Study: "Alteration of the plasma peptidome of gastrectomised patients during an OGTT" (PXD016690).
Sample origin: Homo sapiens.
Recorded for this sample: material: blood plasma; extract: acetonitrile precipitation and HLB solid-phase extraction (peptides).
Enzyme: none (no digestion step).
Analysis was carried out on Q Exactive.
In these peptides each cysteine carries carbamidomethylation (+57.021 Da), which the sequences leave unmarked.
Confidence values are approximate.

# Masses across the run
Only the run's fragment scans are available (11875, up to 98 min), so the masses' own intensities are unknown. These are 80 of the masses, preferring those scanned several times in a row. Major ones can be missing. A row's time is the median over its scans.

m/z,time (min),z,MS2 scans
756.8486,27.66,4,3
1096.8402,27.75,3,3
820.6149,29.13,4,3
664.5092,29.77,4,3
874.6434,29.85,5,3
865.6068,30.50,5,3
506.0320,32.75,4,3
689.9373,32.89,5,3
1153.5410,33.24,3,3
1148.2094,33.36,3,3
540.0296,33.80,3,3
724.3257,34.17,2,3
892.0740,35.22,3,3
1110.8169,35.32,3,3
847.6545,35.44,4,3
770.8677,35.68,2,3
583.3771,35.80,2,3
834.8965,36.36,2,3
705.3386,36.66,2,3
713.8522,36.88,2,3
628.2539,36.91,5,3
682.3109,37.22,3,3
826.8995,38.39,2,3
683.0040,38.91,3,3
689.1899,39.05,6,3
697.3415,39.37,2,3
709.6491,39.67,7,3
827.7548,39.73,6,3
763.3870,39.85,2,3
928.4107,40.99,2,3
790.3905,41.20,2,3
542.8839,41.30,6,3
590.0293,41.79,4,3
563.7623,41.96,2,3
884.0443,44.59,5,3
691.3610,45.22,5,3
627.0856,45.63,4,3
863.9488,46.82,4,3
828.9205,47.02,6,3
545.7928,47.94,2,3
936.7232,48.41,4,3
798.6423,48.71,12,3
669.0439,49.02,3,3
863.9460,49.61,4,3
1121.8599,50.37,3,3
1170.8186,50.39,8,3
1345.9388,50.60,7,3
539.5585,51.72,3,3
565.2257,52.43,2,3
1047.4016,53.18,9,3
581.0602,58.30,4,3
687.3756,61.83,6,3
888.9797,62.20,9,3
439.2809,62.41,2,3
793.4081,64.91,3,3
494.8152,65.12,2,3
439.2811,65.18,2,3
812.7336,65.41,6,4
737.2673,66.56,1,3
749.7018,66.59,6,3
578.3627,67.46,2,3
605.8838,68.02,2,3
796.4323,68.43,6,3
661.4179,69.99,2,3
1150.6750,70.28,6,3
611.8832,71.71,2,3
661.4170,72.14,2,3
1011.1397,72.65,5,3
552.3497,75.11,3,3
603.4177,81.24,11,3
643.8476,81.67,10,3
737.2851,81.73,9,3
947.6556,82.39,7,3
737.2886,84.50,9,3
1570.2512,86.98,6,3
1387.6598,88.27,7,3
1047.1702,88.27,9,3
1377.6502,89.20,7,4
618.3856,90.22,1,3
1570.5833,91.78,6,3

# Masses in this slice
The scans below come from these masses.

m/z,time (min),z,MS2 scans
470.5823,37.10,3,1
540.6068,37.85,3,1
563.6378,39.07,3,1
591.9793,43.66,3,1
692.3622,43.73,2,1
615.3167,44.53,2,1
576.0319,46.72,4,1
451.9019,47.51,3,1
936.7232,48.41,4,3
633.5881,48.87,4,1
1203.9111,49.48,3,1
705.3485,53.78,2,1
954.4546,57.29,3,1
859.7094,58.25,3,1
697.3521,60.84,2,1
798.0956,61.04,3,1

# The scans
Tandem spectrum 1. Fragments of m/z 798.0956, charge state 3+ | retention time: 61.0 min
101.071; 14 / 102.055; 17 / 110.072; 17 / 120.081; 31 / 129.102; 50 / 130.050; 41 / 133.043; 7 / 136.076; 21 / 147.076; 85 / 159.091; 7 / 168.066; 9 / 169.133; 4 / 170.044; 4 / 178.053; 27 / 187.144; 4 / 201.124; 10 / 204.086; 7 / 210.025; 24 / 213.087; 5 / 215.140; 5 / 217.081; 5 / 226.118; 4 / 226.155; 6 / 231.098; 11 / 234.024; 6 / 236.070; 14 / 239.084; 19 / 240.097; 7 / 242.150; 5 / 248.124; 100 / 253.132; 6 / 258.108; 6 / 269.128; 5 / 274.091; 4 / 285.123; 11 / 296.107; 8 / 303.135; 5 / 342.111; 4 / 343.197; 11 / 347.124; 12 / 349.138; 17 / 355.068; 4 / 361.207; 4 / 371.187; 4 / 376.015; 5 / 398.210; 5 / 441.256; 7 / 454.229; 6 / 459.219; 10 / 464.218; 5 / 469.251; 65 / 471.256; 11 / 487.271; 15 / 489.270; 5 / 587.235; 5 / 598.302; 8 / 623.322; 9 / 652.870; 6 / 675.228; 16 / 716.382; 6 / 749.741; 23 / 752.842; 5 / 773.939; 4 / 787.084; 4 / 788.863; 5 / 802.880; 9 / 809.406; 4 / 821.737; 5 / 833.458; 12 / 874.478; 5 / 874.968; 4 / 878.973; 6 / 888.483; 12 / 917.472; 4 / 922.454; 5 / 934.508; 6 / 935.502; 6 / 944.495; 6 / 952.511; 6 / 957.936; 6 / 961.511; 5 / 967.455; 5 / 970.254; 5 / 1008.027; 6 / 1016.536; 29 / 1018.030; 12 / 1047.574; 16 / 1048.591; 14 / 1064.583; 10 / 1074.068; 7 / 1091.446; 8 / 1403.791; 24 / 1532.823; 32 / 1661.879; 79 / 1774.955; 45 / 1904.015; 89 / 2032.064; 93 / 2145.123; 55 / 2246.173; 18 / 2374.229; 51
Best hit: RSPGAPGPLTLKEVEELEQLTQ
Assignment confidence: very strong
Also possible: none
Peak labels: y2 (248.124) | b19 (2032.064) | b18 (1904.015) | y1 (147.076) | b16 (1661.879) | b5 (469.251) | b20 (2145.123) | b17 (1774.955) | y1-NH3 (130.050) | b15 (1532.823) | b19++ (1016.536) | b14 (1403.791) | b21 (2246.173) | Imm-E (102.055) | b11 (1047.574) | Imm-Q (101.071) | b9 (833.458) | y19-NH3++ (1018.030) | y4-H2O (471.256) | y3-H2O (343.197) | y2-NH3 (231.098) | b20-NH3++ (1064.583) | b7 (623.322) | a5 (441.256) | EQ-H2O internal (240.097) | b18++ (952.511) | b17-H2O++ (878.973) | b13++ (652.870) | b10 (934.508) | b19-NH3++ (1008.027) | EQ internal (258.108) | QL internal (242.150) | y4 (489.270) | b4 (398.210) | LT internal (215.140) | y3 (361.207) | PGA internal (226.118) | b10-NH3 (917.472) | LT-CO internal (187.144)

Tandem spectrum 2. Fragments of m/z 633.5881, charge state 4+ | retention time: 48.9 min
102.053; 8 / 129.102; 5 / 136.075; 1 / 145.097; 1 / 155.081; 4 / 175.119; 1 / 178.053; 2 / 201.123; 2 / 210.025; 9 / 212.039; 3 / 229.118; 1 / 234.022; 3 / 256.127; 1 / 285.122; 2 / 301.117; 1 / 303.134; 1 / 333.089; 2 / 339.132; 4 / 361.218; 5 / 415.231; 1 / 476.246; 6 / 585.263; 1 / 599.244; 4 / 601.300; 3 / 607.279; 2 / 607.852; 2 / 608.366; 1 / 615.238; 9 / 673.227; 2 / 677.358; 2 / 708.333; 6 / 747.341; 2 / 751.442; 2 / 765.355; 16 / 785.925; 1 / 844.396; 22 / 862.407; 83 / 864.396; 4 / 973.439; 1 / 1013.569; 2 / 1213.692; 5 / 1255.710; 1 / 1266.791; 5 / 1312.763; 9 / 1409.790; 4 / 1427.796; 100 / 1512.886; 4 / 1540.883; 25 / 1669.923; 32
Best hit: ATGGKYVPRAVLVDLEPGTMDSVR
Assignment confidence: very strong
Also possible: none
Peak labels: b14 (1427.796) | y8 (862.407) | b16 (1669.923) | b15 (1540.883) | y8-H2O (844.396) | y7 (765.355) | b13 (1312.763) | Imm-E (102.053) | y4 (476.246) | y6 (708.333) | y3 (361.218) | b12 (1213.692) | b2-H2O (155.081) | a15 (1512.886) | b14-H2O (1409.790) | y5 (607.279) | y7-H2O (747.341) | DL-CO internal (201.123) | b7 (677.358) | Imm-Y (136.075) | PGT internal (256.127) | y1 (175.119) | a2 (145.097) | DL internal (229.118) | b5 (415.231) | y9-H2O (973.439)

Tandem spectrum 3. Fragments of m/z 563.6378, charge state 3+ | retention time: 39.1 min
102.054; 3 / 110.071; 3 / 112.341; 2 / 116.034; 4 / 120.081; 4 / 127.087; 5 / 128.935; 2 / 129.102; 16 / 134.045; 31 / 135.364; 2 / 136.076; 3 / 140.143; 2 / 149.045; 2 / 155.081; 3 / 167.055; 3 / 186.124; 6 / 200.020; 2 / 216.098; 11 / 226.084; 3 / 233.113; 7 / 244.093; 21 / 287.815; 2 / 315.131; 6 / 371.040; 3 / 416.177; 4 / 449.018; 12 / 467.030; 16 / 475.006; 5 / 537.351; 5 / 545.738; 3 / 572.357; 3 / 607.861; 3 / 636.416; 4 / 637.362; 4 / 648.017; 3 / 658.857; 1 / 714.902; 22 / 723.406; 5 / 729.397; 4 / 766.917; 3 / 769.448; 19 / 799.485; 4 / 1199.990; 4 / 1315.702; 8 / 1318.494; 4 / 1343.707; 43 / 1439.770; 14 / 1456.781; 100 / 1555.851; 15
Best hit: NEATGGKYVPRAVLVD
Assignment confidence: strong
Also possible: none
Peak labels: b14 (1456.781) | b13 (1343.707) | y1 (134.045) | y14-NH3++ (714.902) | b2 (244.093) | y7 (769.448) | b15 (1555.851) | b14-NH3 (1439.770) | a2 (216.098) | a13 (1315.702) | y2 (233.113) | GK internal (186.124) | b3 (315.131) | y14++ (723.406) | PRAVL internal (537.351) | PRAVLV internal (636.416) | y1-H2O (116.034) | y12++ (637.362) | b4 (416.177) | Imm-E (102.054) | Imm-Y (136.076) | b2-H2O (226.084)

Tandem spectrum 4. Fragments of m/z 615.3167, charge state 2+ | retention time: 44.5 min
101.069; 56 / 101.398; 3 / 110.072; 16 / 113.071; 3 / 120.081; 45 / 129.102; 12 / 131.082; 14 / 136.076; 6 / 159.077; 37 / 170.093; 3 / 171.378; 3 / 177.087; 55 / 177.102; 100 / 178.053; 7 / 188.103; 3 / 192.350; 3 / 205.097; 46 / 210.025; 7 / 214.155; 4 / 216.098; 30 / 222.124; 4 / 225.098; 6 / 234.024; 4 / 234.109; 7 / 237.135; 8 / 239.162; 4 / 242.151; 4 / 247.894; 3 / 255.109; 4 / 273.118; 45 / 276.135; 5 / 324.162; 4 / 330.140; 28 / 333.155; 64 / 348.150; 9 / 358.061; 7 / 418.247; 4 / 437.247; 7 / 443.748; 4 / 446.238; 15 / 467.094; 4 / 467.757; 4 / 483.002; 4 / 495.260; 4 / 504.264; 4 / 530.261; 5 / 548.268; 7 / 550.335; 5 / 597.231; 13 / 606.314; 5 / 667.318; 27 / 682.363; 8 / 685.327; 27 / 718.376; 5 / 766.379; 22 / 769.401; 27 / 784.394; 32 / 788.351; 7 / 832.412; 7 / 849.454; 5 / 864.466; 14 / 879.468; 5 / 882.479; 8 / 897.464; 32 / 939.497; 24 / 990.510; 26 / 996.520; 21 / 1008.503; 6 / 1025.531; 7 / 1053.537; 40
Best hit: GFQIVHSLGGGTG
Assignment confidence: very strong
Also possible: none
Peak labels: a2 (177.102) | b3 (333.155) | Imm-Q (101.069) | y2 (177.087) | b2 (205.097) | Imm-F (120.081) | y4-H2O (273.118) | b11 (1053.537) | y2-H2O (159.077) | y10 (897.464) | y9 (784.394) | y3-H2O (216.098) | y5-H2O (330.140) | y8 (685.327) | y8-H2O (667.318) | b7 (769.401) | b9 (939.497) | y9-H2O (766.379) | b10 (996.520) | Imm-H (110.072) | b4 (446.238) | b8-H2O (864.466) | y5 (348.150) | VH internal (237.135) | b8 (882.479) | b6 (682.363) | IVHS internal (437.247) | y7 (548.268) | y3 (234.109) | y11 (1025.531) | y11-NH3 (1008.503) | HS internal (225.098) | y10-H2O (879.468) | y7-H2O (530.261) | FQ internal (276.135) | precursor-H2O++ (606.314) | a4 (418.247) | y11-H2O++ (504.264) | QI-CO internal (214.155) | QI internal (242.151)

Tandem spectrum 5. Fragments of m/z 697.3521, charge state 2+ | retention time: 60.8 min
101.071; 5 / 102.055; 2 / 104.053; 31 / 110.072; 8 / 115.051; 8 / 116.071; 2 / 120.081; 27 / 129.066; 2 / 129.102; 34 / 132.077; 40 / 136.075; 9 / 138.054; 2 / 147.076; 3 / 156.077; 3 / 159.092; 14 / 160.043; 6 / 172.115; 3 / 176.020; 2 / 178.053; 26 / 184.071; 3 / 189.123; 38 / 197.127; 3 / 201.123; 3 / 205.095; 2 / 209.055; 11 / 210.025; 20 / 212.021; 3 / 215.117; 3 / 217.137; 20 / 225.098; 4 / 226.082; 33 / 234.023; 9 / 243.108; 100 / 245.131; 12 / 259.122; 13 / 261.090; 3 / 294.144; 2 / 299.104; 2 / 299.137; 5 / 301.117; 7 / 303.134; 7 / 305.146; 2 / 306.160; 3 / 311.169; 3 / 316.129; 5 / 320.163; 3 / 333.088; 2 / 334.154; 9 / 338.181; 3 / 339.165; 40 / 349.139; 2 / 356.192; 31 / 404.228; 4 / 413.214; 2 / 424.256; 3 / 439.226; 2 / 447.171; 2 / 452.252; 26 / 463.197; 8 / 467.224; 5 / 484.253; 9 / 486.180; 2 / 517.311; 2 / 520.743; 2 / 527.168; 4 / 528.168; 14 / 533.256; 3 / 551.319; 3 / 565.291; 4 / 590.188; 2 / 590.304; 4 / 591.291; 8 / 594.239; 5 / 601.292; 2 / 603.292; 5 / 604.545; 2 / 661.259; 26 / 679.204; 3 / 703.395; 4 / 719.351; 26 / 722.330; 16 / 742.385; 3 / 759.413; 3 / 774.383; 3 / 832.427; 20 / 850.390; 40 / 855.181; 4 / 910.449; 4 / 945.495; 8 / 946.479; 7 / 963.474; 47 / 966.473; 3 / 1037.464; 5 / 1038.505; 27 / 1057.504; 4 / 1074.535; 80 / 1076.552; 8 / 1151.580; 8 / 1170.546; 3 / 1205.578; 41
Best hit: NQIGAKFWEMIG
Assignment confidence: very strong
Also possible: none
Peak labels: b2 (243.108) | b9 (1074.535) | y8-H2O (963.474) | b10 (1205.578) | b3-NH3 (339.165) | y2 (189.123) | b2-NH3 (226.082) | b3 (356.192) | Imm-M (104.053) | y9 (1038.505) | Imm-F (120.081) | MI-CO internal (217.137) | Imm-W (159.092) | MI internal (245.131) | FW internal (334.154) | b5 (484.253) | FWE internal (463.197) | y10 (1151.580) | b8 (945.495) | KFWE internal (591.291) | FWEM internal (594.239) | b10++ (603.292) | WE internal (316.129) | Imm-Q (101.071) | b5-NH3 (467.224) | y7 (910.449) | b9-NH3 (1057.504) | GAKF internal (404.228) | b2-H2O (225.098) | b7-NH3 (742.385) | b7 (759.413) | b3-H2O (338.181) | FW-CO internal (306.160) | y3 (320.163) | EM internal (261.090) | a2 (215.117) | b4 (413.214) | Imm-E (102.055) | GA internal (129.066) | WEM internal (447.171)

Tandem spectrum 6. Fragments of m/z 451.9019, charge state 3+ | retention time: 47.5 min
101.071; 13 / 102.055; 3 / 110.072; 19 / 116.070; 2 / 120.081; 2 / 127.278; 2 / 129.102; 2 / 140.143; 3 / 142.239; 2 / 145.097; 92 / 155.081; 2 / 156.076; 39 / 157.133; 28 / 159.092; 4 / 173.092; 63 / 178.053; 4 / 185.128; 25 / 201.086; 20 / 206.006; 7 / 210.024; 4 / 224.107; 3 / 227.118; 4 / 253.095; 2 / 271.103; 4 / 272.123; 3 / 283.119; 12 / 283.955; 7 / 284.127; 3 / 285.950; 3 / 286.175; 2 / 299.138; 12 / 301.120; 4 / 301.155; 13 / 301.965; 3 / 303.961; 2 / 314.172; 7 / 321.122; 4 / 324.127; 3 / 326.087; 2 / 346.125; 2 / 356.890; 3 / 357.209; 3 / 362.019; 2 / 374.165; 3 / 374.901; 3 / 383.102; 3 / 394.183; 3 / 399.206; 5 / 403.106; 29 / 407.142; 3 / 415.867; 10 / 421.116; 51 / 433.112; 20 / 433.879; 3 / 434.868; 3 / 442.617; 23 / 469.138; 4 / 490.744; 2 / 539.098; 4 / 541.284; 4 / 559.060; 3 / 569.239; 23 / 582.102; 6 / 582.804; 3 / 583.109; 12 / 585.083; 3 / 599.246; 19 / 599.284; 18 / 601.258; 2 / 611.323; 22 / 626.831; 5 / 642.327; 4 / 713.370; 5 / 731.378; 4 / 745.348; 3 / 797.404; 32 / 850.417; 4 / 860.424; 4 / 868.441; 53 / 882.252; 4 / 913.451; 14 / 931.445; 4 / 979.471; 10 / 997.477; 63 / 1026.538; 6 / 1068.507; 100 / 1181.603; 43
Best hit: TAIAEAWARLDH
Assignment confidence: very strong
Also possible: none
Peak labels: a2 (145.097) | b2 (173.092) | y8 (997.477) | y7 (868.441) | y10 (1181.603) | y1 (156.076) | y6 (797.404) | AI-CO internal (157.133) | AI internal (185.128) | y5 (611.323) | AE internal (201.086) | Imm-H (110.072) | y8-H2O (979.471) | IAE internal (314.172) | y6++ (399.206) | Imm-W (159.092) | y2 (271.103) | b4 (357.209) | Imm-E (102.055) | AEA internal (272.123) | b3 (286.175) | y2-H2O (253.095) | b2-H2O (155.081)

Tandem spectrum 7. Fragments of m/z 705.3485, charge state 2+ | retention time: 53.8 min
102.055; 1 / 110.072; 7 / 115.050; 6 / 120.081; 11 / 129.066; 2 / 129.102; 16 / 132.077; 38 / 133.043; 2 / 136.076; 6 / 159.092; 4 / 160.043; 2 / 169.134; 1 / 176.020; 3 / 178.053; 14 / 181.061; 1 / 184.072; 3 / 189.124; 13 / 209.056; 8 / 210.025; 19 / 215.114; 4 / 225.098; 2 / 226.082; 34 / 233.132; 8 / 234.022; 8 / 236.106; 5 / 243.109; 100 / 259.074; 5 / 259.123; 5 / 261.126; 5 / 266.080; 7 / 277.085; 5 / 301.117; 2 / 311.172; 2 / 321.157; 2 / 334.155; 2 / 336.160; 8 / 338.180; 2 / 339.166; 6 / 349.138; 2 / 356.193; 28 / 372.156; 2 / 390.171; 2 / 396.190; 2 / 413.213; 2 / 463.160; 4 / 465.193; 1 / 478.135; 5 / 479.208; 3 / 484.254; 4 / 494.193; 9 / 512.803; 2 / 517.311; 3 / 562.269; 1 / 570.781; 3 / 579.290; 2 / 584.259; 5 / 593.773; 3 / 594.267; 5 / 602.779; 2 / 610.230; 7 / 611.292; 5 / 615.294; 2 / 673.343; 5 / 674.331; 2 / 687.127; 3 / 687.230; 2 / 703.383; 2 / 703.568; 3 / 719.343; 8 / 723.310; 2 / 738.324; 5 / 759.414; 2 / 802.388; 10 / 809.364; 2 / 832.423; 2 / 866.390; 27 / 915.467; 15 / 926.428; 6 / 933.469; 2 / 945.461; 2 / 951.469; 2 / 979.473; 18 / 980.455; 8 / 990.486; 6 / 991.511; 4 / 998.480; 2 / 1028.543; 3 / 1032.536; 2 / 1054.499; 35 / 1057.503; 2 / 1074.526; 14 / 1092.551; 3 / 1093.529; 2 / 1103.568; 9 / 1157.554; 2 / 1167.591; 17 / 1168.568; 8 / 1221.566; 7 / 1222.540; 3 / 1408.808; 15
Compared with scan 5, this peptide measures about 15.99 Da heavier. The peaks in common include scan 5's b2, b3, b4, b5, b7, b9 and y2. Moved by the same mass, divided by the ion's charge: that scan's b10 to 1221.566, b10++ to 611.292, y3 to 336.160, y7 to 926.428, y9 to 1054.499.
Best hit: NQIGAKFWEM(ox)IG
Assignment confidence: very strong
Also possible: none
Peak labels: b2 (243.109) | y9 (1054.499) | b2-NH3 (226.082) | b3 (356.193) | y8-H2O (979.473) | y10 (1167.591) | b9 (1074.526) | y2 (189.124) | Imm-F (120.081) | M(ox)I-CO internal (233.132) | y3 (336.160) | y8-NH3 (980.455) | b10 (1221.566) | FWEM(ox) internal (610.230) | y7 (926.428) | b3-NH3 (339.166) | EM(ox) internal (277.085) | b10++ (611.292) | M(ox)I internal (261.126) | EM(ox)-H2O internal (259.074) | Imm-W (159.092) | a2 (215.114) | b5 (484.254) | b7 (759.414) | FW internal (334.155) | b9-NH3 (1057.503) | b2-H2O (225.098) | b10-NH3++ (602.779) | GA internal (129.066) | EM(ox)I-H2O internal (372.156) | b3-H2O (338.180) | b4-NH3 (396.190) | b4 (413.213) | EM(ox)I internal (390.171) | y4 (465.193) | Imm-E (102.055)

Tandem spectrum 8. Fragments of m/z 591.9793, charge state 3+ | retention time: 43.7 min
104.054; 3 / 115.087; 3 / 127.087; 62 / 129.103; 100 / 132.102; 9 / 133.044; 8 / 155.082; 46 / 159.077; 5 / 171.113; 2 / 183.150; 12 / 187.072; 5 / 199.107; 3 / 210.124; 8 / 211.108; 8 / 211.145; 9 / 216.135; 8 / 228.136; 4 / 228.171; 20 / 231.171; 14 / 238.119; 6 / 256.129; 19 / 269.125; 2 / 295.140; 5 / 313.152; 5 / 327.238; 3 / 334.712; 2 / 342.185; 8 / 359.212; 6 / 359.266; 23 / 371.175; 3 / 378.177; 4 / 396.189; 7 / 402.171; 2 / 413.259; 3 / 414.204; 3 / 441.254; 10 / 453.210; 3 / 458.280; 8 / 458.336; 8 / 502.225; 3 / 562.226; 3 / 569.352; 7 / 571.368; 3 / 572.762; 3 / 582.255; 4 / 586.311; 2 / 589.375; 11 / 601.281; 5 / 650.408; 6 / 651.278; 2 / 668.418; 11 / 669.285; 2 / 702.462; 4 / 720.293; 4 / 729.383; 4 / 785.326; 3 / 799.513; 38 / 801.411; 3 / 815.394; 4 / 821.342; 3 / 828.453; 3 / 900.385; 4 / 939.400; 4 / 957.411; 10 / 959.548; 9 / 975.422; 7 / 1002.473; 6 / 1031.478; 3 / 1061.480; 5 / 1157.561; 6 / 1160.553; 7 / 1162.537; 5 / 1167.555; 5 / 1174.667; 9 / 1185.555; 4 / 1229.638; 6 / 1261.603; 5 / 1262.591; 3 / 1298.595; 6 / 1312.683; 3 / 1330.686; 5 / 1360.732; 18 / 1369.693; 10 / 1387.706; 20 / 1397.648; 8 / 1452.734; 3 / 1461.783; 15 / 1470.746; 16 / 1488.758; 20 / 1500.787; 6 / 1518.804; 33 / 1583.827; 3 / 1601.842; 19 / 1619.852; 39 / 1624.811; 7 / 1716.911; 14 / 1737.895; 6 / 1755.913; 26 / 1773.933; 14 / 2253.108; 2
Best hit: GPTGTGESKCPLMVKVL
Assignment confidence: very strong
Also possible: none
Peak labels: a2 (127.087) | b2 (155.082) | y15 (1619.852) | y7 (799.513) | y14 (1518.804) | y3 (359.266) | VK internal (228.171) | y15-H2O (1601.842) | b3 (256.129) | y12 (1360.732) | y13 (1461.783) | y16 (1716.911) | y2 (231.171) | precursor (1773.933) | PL-CO internal (183.150) | y5 (589.375) | PLMVKV internal (668.418) | b10-H2O (957.411) | PLMV internal (441.254) | y8 (959.548) | PL internal (211.145) | y10 (1174.667) | y1 (132.102) | y4 (458.336) | Imm-C(cam) (133.044) | PLM internal (342.185) | MVKV internal (458.280) | SK internal (216.135) | b14-H2O (1397.648) | PLMVK internal (569.352) | b16-H2O (1624.811) | b10 (975.422) | b5-H2O (396.189) | b13-H2O (1298.595) | a12 (1157.561) | b3-H2O (238.119) | y14-H2O (1500.787) | MVK internal (359.212) | TG internal (159.077) | b4-H2O (295.140) | GE internal (187.072) | b12-H2O (1167.555) | b4 (313.152) | b12 (1185.555) | b9 (815.394) | a3 (228.136) | y6 (702.462) | b7-H2O (582.255) | CPL internal (371.175) | Imm-M (104.054) | b6-H2O (453.210) | PT internal (199.107) | VKV internal (327.238) | b5 (414.204) | precursor-NH3+++ (586.311) | b8-H2O (669.285) | PT-CO internal (171.113)

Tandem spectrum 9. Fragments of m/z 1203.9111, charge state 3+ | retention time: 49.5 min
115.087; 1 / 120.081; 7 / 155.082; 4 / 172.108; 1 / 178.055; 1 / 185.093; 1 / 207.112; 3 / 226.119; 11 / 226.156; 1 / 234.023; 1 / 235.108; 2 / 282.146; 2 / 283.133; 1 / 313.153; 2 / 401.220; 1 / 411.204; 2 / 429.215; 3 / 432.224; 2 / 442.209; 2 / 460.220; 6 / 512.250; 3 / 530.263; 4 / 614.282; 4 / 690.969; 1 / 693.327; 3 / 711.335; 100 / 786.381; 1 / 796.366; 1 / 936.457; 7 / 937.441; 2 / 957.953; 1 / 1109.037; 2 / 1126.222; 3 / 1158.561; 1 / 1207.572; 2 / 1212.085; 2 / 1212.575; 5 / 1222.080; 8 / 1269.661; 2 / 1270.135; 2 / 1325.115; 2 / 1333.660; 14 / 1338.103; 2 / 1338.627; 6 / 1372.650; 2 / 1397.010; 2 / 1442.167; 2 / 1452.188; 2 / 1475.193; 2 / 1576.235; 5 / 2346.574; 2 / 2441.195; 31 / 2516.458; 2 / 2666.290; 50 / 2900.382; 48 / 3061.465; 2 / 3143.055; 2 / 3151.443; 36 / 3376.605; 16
Best hit: no confident match

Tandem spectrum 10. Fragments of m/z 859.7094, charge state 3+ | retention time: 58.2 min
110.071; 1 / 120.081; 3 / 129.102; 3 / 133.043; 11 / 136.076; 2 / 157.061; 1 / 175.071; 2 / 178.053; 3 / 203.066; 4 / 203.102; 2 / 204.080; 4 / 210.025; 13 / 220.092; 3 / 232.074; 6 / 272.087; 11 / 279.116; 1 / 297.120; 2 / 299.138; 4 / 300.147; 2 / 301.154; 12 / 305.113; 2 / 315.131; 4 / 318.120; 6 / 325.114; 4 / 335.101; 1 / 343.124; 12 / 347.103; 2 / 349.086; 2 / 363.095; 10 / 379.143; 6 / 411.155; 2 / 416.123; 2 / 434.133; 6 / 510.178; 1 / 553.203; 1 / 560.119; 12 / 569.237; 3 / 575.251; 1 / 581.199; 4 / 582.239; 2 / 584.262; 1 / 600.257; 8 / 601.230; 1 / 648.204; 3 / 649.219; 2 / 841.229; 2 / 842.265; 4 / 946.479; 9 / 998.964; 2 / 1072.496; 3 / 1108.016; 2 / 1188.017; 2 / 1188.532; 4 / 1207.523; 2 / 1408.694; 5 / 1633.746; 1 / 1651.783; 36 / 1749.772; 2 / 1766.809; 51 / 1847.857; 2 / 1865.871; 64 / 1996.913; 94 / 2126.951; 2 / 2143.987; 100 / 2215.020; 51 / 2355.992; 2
Best hit: SDCAFMVDNEAIYDICRRNLD
Assignment confidence: strong
Also possible: none
Peak labels: y17 (2143.987) | y16 (1996.913) | y15 (1865.871) | y18 (2215.020) | y14 (1766.809) | y13 (1651.783) | Imm-C(cam) (133.043) | b3 (363.095) | y7 (946.479) | b4 (434.133) | CAF internal (379.143) | CA internal (232.074) | y11 (1408.694) | CA-CO internal (204.080) | b2 (203.066) | NEA internal (315.131) | b5 (581.199) | Imm-F (120.081) | y17++ (1072.496) | y17-NH3 (2126.951) | y18++ (1108.016) | y15-H2O (1847.857) | y14-NH3 (1749.772) | b4-H2O (416.123) | y16++ (998.964) | Imm-Y (136.076) | DCA internal (347.103) | NEA-H2O internal (297.120) | a2 (175.071) | a5 (553.203) | a3 (335.101) | FM internal (279.116)

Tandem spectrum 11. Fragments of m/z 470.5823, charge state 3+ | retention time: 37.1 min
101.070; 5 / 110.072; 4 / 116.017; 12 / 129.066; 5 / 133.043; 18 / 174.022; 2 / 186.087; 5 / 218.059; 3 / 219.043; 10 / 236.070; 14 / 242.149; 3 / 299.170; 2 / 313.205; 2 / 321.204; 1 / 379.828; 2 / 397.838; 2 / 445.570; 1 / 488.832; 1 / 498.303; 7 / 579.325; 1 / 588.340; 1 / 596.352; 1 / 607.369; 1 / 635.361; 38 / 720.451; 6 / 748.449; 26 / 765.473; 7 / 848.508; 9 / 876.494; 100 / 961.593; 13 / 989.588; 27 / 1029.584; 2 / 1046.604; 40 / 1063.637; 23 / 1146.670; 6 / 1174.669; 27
Best hit: REIVHIQIGQCG
Assignment confidence: very strong
Also possible: none
Peak labels: b9 (1046.604) | b5 (635.361) | b10 (1174.669) | b8 (989.588) | b6 (748.449) | Imm-C(cam) (133.043) | y2 (236.070) | a8 (961.593) | b4 (498.303) | a10 (1146.670) | a6 (720.451) | Imm-Q (101.070) | GQ internal (186.087) | Imm-H (110.072) | y2-H2O (218.059) | IQ internal (242.149) | b9-NH3 (1029.584) | QIG internal (299.170) | a5 (607.369) | b10-NH3++ (579.325)

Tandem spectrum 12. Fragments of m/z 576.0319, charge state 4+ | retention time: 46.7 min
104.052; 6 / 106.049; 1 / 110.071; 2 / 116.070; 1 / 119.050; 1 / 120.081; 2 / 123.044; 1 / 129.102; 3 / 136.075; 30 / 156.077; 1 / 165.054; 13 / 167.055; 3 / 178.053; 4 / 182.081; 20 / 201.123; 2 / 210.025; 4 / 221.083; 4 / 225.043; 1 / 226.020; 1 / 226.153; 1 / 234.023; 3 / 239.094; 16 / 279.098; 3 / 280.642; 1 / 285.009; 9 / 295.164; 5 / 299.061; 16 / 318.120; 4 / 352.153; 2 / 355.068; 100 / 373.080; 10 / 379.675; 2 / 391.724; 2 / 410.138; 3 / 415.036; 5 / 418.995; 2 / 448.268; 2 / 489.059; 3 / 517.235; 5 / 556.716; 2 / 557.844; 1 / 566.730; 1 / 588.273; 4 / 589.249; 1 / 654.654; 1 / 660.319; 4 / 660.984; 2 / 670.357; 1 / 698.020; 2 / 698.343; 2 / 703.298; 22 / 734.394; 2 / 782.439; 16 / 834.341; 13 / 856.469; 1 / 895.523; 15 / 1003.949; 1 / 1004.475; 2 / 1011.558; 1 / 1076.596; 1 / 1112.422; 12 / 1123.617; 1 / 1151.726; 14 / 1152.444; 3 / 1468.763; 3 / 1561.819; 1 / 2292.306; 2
Best hit: STRGDADMYDLPKKEDALLY
Assignment confidence: strong
Also possible: none
Peak labels: Imm-Y (136.075) | b7 (703.298) | y1 (182.081) | b8 (834.341) | b10 (1112.422) | Imm-M (104.052) | y2 (295.164) | b5 (517.235) | b6 (588.273) | DMY internal (410.138) | b7++ (352.153) | y12++ (734.394) | b10++ (556.716) | y9 (1076.596)

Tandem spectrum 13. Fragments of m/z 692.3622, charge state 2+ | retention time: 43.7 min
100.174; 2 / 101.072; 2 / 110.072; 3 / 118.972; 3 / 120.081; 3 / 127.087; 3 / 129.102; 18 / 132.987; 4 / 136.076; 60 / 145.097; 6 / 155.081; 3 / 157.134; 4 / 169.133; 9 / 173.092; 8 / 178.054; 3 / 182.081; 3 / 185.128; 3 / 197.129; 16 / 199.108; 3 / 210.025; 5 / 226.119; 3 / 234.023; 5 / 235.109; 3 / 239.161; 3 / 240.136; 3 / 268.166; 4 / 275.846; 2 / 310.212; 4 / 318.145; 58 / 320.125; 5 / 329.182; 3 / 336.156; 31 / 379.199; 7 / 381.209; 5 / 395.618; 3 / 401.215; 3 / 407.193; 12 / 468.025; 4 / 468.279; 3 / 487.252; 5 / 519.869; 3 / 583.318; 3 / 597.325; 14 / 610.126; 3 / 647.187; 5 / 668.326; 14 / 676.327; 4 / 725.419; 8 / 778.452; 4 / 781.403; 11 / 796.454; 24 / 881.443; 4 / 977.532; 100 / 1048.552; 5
Best hit: ATYAPVISAEKAY
Assignment confidence: very strong
Also possible: none
Peak labels: y9 (977.532) | Imm-Y (136.076) | b3-H2O (318.145) | b3 (336.156) | PV internal (197.129) | y6 (668.326) | PVISAE internal (597.325) | b4 (407.193) | y7 (781.403) | PV-CO internal (169.133) | b2 (173.092) | a4 (379.199) | a2 (145.097) | APV internal (268.166) | PVI internal (310.212) | y2-H2O (235.109) | PVISA internal (468.279) | b2-H2O (155.081) | AEK internal (329.182) | y1 (182.081)

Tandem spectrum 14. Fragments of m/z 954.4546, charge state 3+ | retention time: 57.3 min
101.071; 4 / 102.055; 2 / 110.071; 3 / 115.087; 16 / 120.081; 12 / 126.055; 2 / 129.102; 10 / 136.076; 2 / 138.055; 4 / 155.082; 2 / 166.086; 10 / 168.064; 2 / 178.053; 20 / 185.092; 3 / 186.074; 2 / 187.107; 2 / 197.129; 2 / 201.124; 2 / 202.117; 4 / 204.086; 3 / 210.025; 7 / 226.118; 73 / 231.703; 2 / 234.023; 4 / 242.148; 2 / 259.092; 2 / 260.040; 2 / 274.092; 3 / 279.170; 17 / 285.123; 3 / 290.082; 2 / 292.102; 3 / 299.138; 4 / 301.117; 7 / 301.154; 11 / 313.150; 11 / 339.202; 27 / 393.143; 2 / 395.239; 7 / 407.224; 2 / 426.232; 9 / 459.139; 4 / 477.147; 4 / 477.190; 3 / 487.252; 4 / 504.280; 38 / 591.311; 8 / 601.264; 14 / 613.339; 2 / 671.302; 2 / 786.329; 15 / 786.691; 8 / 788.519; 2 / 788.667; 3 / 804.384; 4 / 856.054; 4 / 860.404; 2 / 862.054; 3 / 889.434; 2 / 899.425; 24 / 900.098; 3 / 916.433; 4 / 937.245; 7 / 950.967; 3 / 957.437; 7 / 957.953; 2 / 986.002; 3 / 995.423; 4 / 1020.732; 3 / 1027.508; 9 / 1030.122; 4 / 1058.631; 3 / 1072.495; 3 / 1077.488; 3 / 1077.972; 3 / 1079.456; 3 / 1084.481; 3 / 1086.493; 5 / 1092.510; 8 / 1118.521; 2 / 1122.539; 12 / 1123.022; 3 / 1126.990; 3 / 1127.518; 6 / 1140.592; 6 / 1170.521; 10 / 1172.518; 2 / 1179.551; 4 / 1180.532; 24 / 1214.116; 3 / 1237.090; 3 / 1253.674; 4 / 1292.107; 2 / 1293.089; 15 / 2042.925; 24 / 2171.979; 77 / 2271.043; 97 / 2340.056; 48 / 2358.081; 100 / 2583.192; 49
Best hit: SSPQRDDLKLLCEQNEEEVSPQLF
Assignment confidence: very strong
Also possible: none
Peak labels: b20 (2358.081) | b19 (2271.043) | b18 (2171.979) | PQ internal (226.118) | b22 (2583.192) | b20-H2O (2340.056) | y4 (504.280) | PQL internal (339.202) | b8 (899.425) | b17 (2042.925) | y2 (279.170) | b7 (786.329) | Imm-F (120.081) | SPQ internal (313.150) | y1 (166.086) | b20-H2O++ (1170.521) | b9 (1027.508) | SPQL internal (426.232) | y5 (591.311) | b16++ (957.437) | b19-NH3++ (1127.518) | b10 (1140.592) | b18++ (1086.493) | b20++ (1179.551) | y4-NH3 (487.252) | Imm-Q (101.071) | b11 (1253.674) | b18-H2O++ (1077.488) | SP internal (185.092) | b18-NH3++ (1077.972) | Imm-E (102.055) | EE internal (259.092) | b6 (671.302) | b22++ (1292.107) | VS internal (187.107) | y3 (407.224) | QL internal (242.148) | CE internal (290.082)

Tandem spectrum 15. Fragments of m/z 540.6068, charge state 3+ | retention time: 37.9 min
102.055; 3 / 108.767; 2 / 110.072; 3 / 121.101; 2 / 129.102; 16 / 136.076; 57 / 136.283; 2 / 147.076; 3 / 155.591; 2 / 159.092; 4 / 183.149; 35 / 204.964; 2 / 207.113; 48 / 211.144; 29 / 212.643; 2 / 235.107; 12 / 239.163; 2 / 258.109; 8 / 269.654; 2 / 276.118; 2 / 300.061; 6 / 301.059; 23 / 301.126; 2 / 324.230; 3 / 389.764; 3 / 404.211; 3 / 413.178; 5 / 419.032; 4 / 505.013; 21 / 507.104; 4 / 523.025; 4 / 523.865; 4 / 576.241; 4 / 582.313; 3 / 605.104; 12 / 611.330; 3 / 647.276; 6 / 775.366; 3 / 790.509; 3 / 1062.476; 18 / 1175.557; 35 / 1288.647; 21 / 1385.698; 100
Best hit: YAPIISAEKAYHEQ
Assignment confidence: very strong
Also possible: none
Peak labels: y12 (1385.698) | Imm-Y (136.076) | a2 (207.113) | PI-CO internal (183.149) | y10 (1175.557) | PI internal (211.144) | y11 (1288.647) | y9 (1062.476) | b2 (235.107) | y2-H2O (258.109) | y5 (647.276) | y3 (413.178) | y4 (576.241) | y1 (147.076) | y6 (775.366) | Imm-E (102.055) | Imm-H (110.072) | YH internal (301.126) | y2 (276.118)

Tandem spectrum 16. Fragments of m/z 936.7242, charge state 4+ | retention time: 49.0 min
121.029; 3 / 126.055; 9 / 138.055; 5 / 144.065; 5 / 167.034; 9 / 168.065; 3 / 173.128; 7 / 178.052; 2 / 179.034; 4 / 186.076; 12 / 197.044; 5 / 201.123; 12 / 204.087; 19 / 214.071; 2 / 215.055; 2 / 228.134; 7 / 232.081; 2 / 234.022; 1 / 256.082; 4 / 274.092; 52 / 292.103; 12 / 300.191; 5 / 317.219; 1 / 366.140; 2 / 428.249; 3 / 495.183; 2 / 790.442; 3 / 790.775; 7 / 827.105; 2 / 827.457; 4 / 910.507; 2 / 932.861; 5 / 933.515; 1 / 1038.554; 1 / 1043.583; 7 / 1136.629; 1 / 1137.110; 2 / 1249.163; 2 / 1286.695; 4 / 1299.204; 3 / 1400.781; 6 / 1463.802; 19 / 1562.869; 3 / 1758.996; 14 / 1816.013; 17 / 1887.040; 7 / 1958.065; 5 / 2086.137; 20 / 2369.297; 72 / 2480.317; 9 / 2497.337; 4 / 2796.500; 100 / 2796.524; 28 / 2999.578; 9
Best hit: none found

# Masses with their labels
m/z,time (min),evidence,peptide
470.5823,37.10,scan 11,REIVHIQIGQCG
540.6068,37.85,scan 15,YAPIISAEKAYHEQ
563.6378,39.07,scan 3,NEATGGKYVPRAVLVD
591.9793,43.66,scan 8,GPTGTGESKCPLMVKVL
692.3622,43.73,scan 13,ATYAPVISAEKAY
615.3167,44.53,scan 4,GFQIVHSLGGGTG
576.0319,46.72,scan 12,STRGDADMYDLPKKEDALLY
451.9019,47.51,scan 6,TAIAEAWARLDH
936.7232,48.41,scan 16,unassigned
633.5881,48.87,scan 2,ATGGKYVPRAVLVDLEPGTMDSVR
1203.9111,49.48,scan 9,unassigned
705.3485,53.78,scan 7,NQIGAKFWEM(ox)IG
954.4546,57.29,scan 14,SSPQRDDLKLLCEQNEEEVSPQLF
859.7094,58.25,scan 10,SDCAFMVDNEAIYDICRRNLD
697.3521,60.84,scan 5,NQIGAKFWEMIG
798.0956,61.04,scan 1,RSPGAPGPLTLKEVEELEQLTQ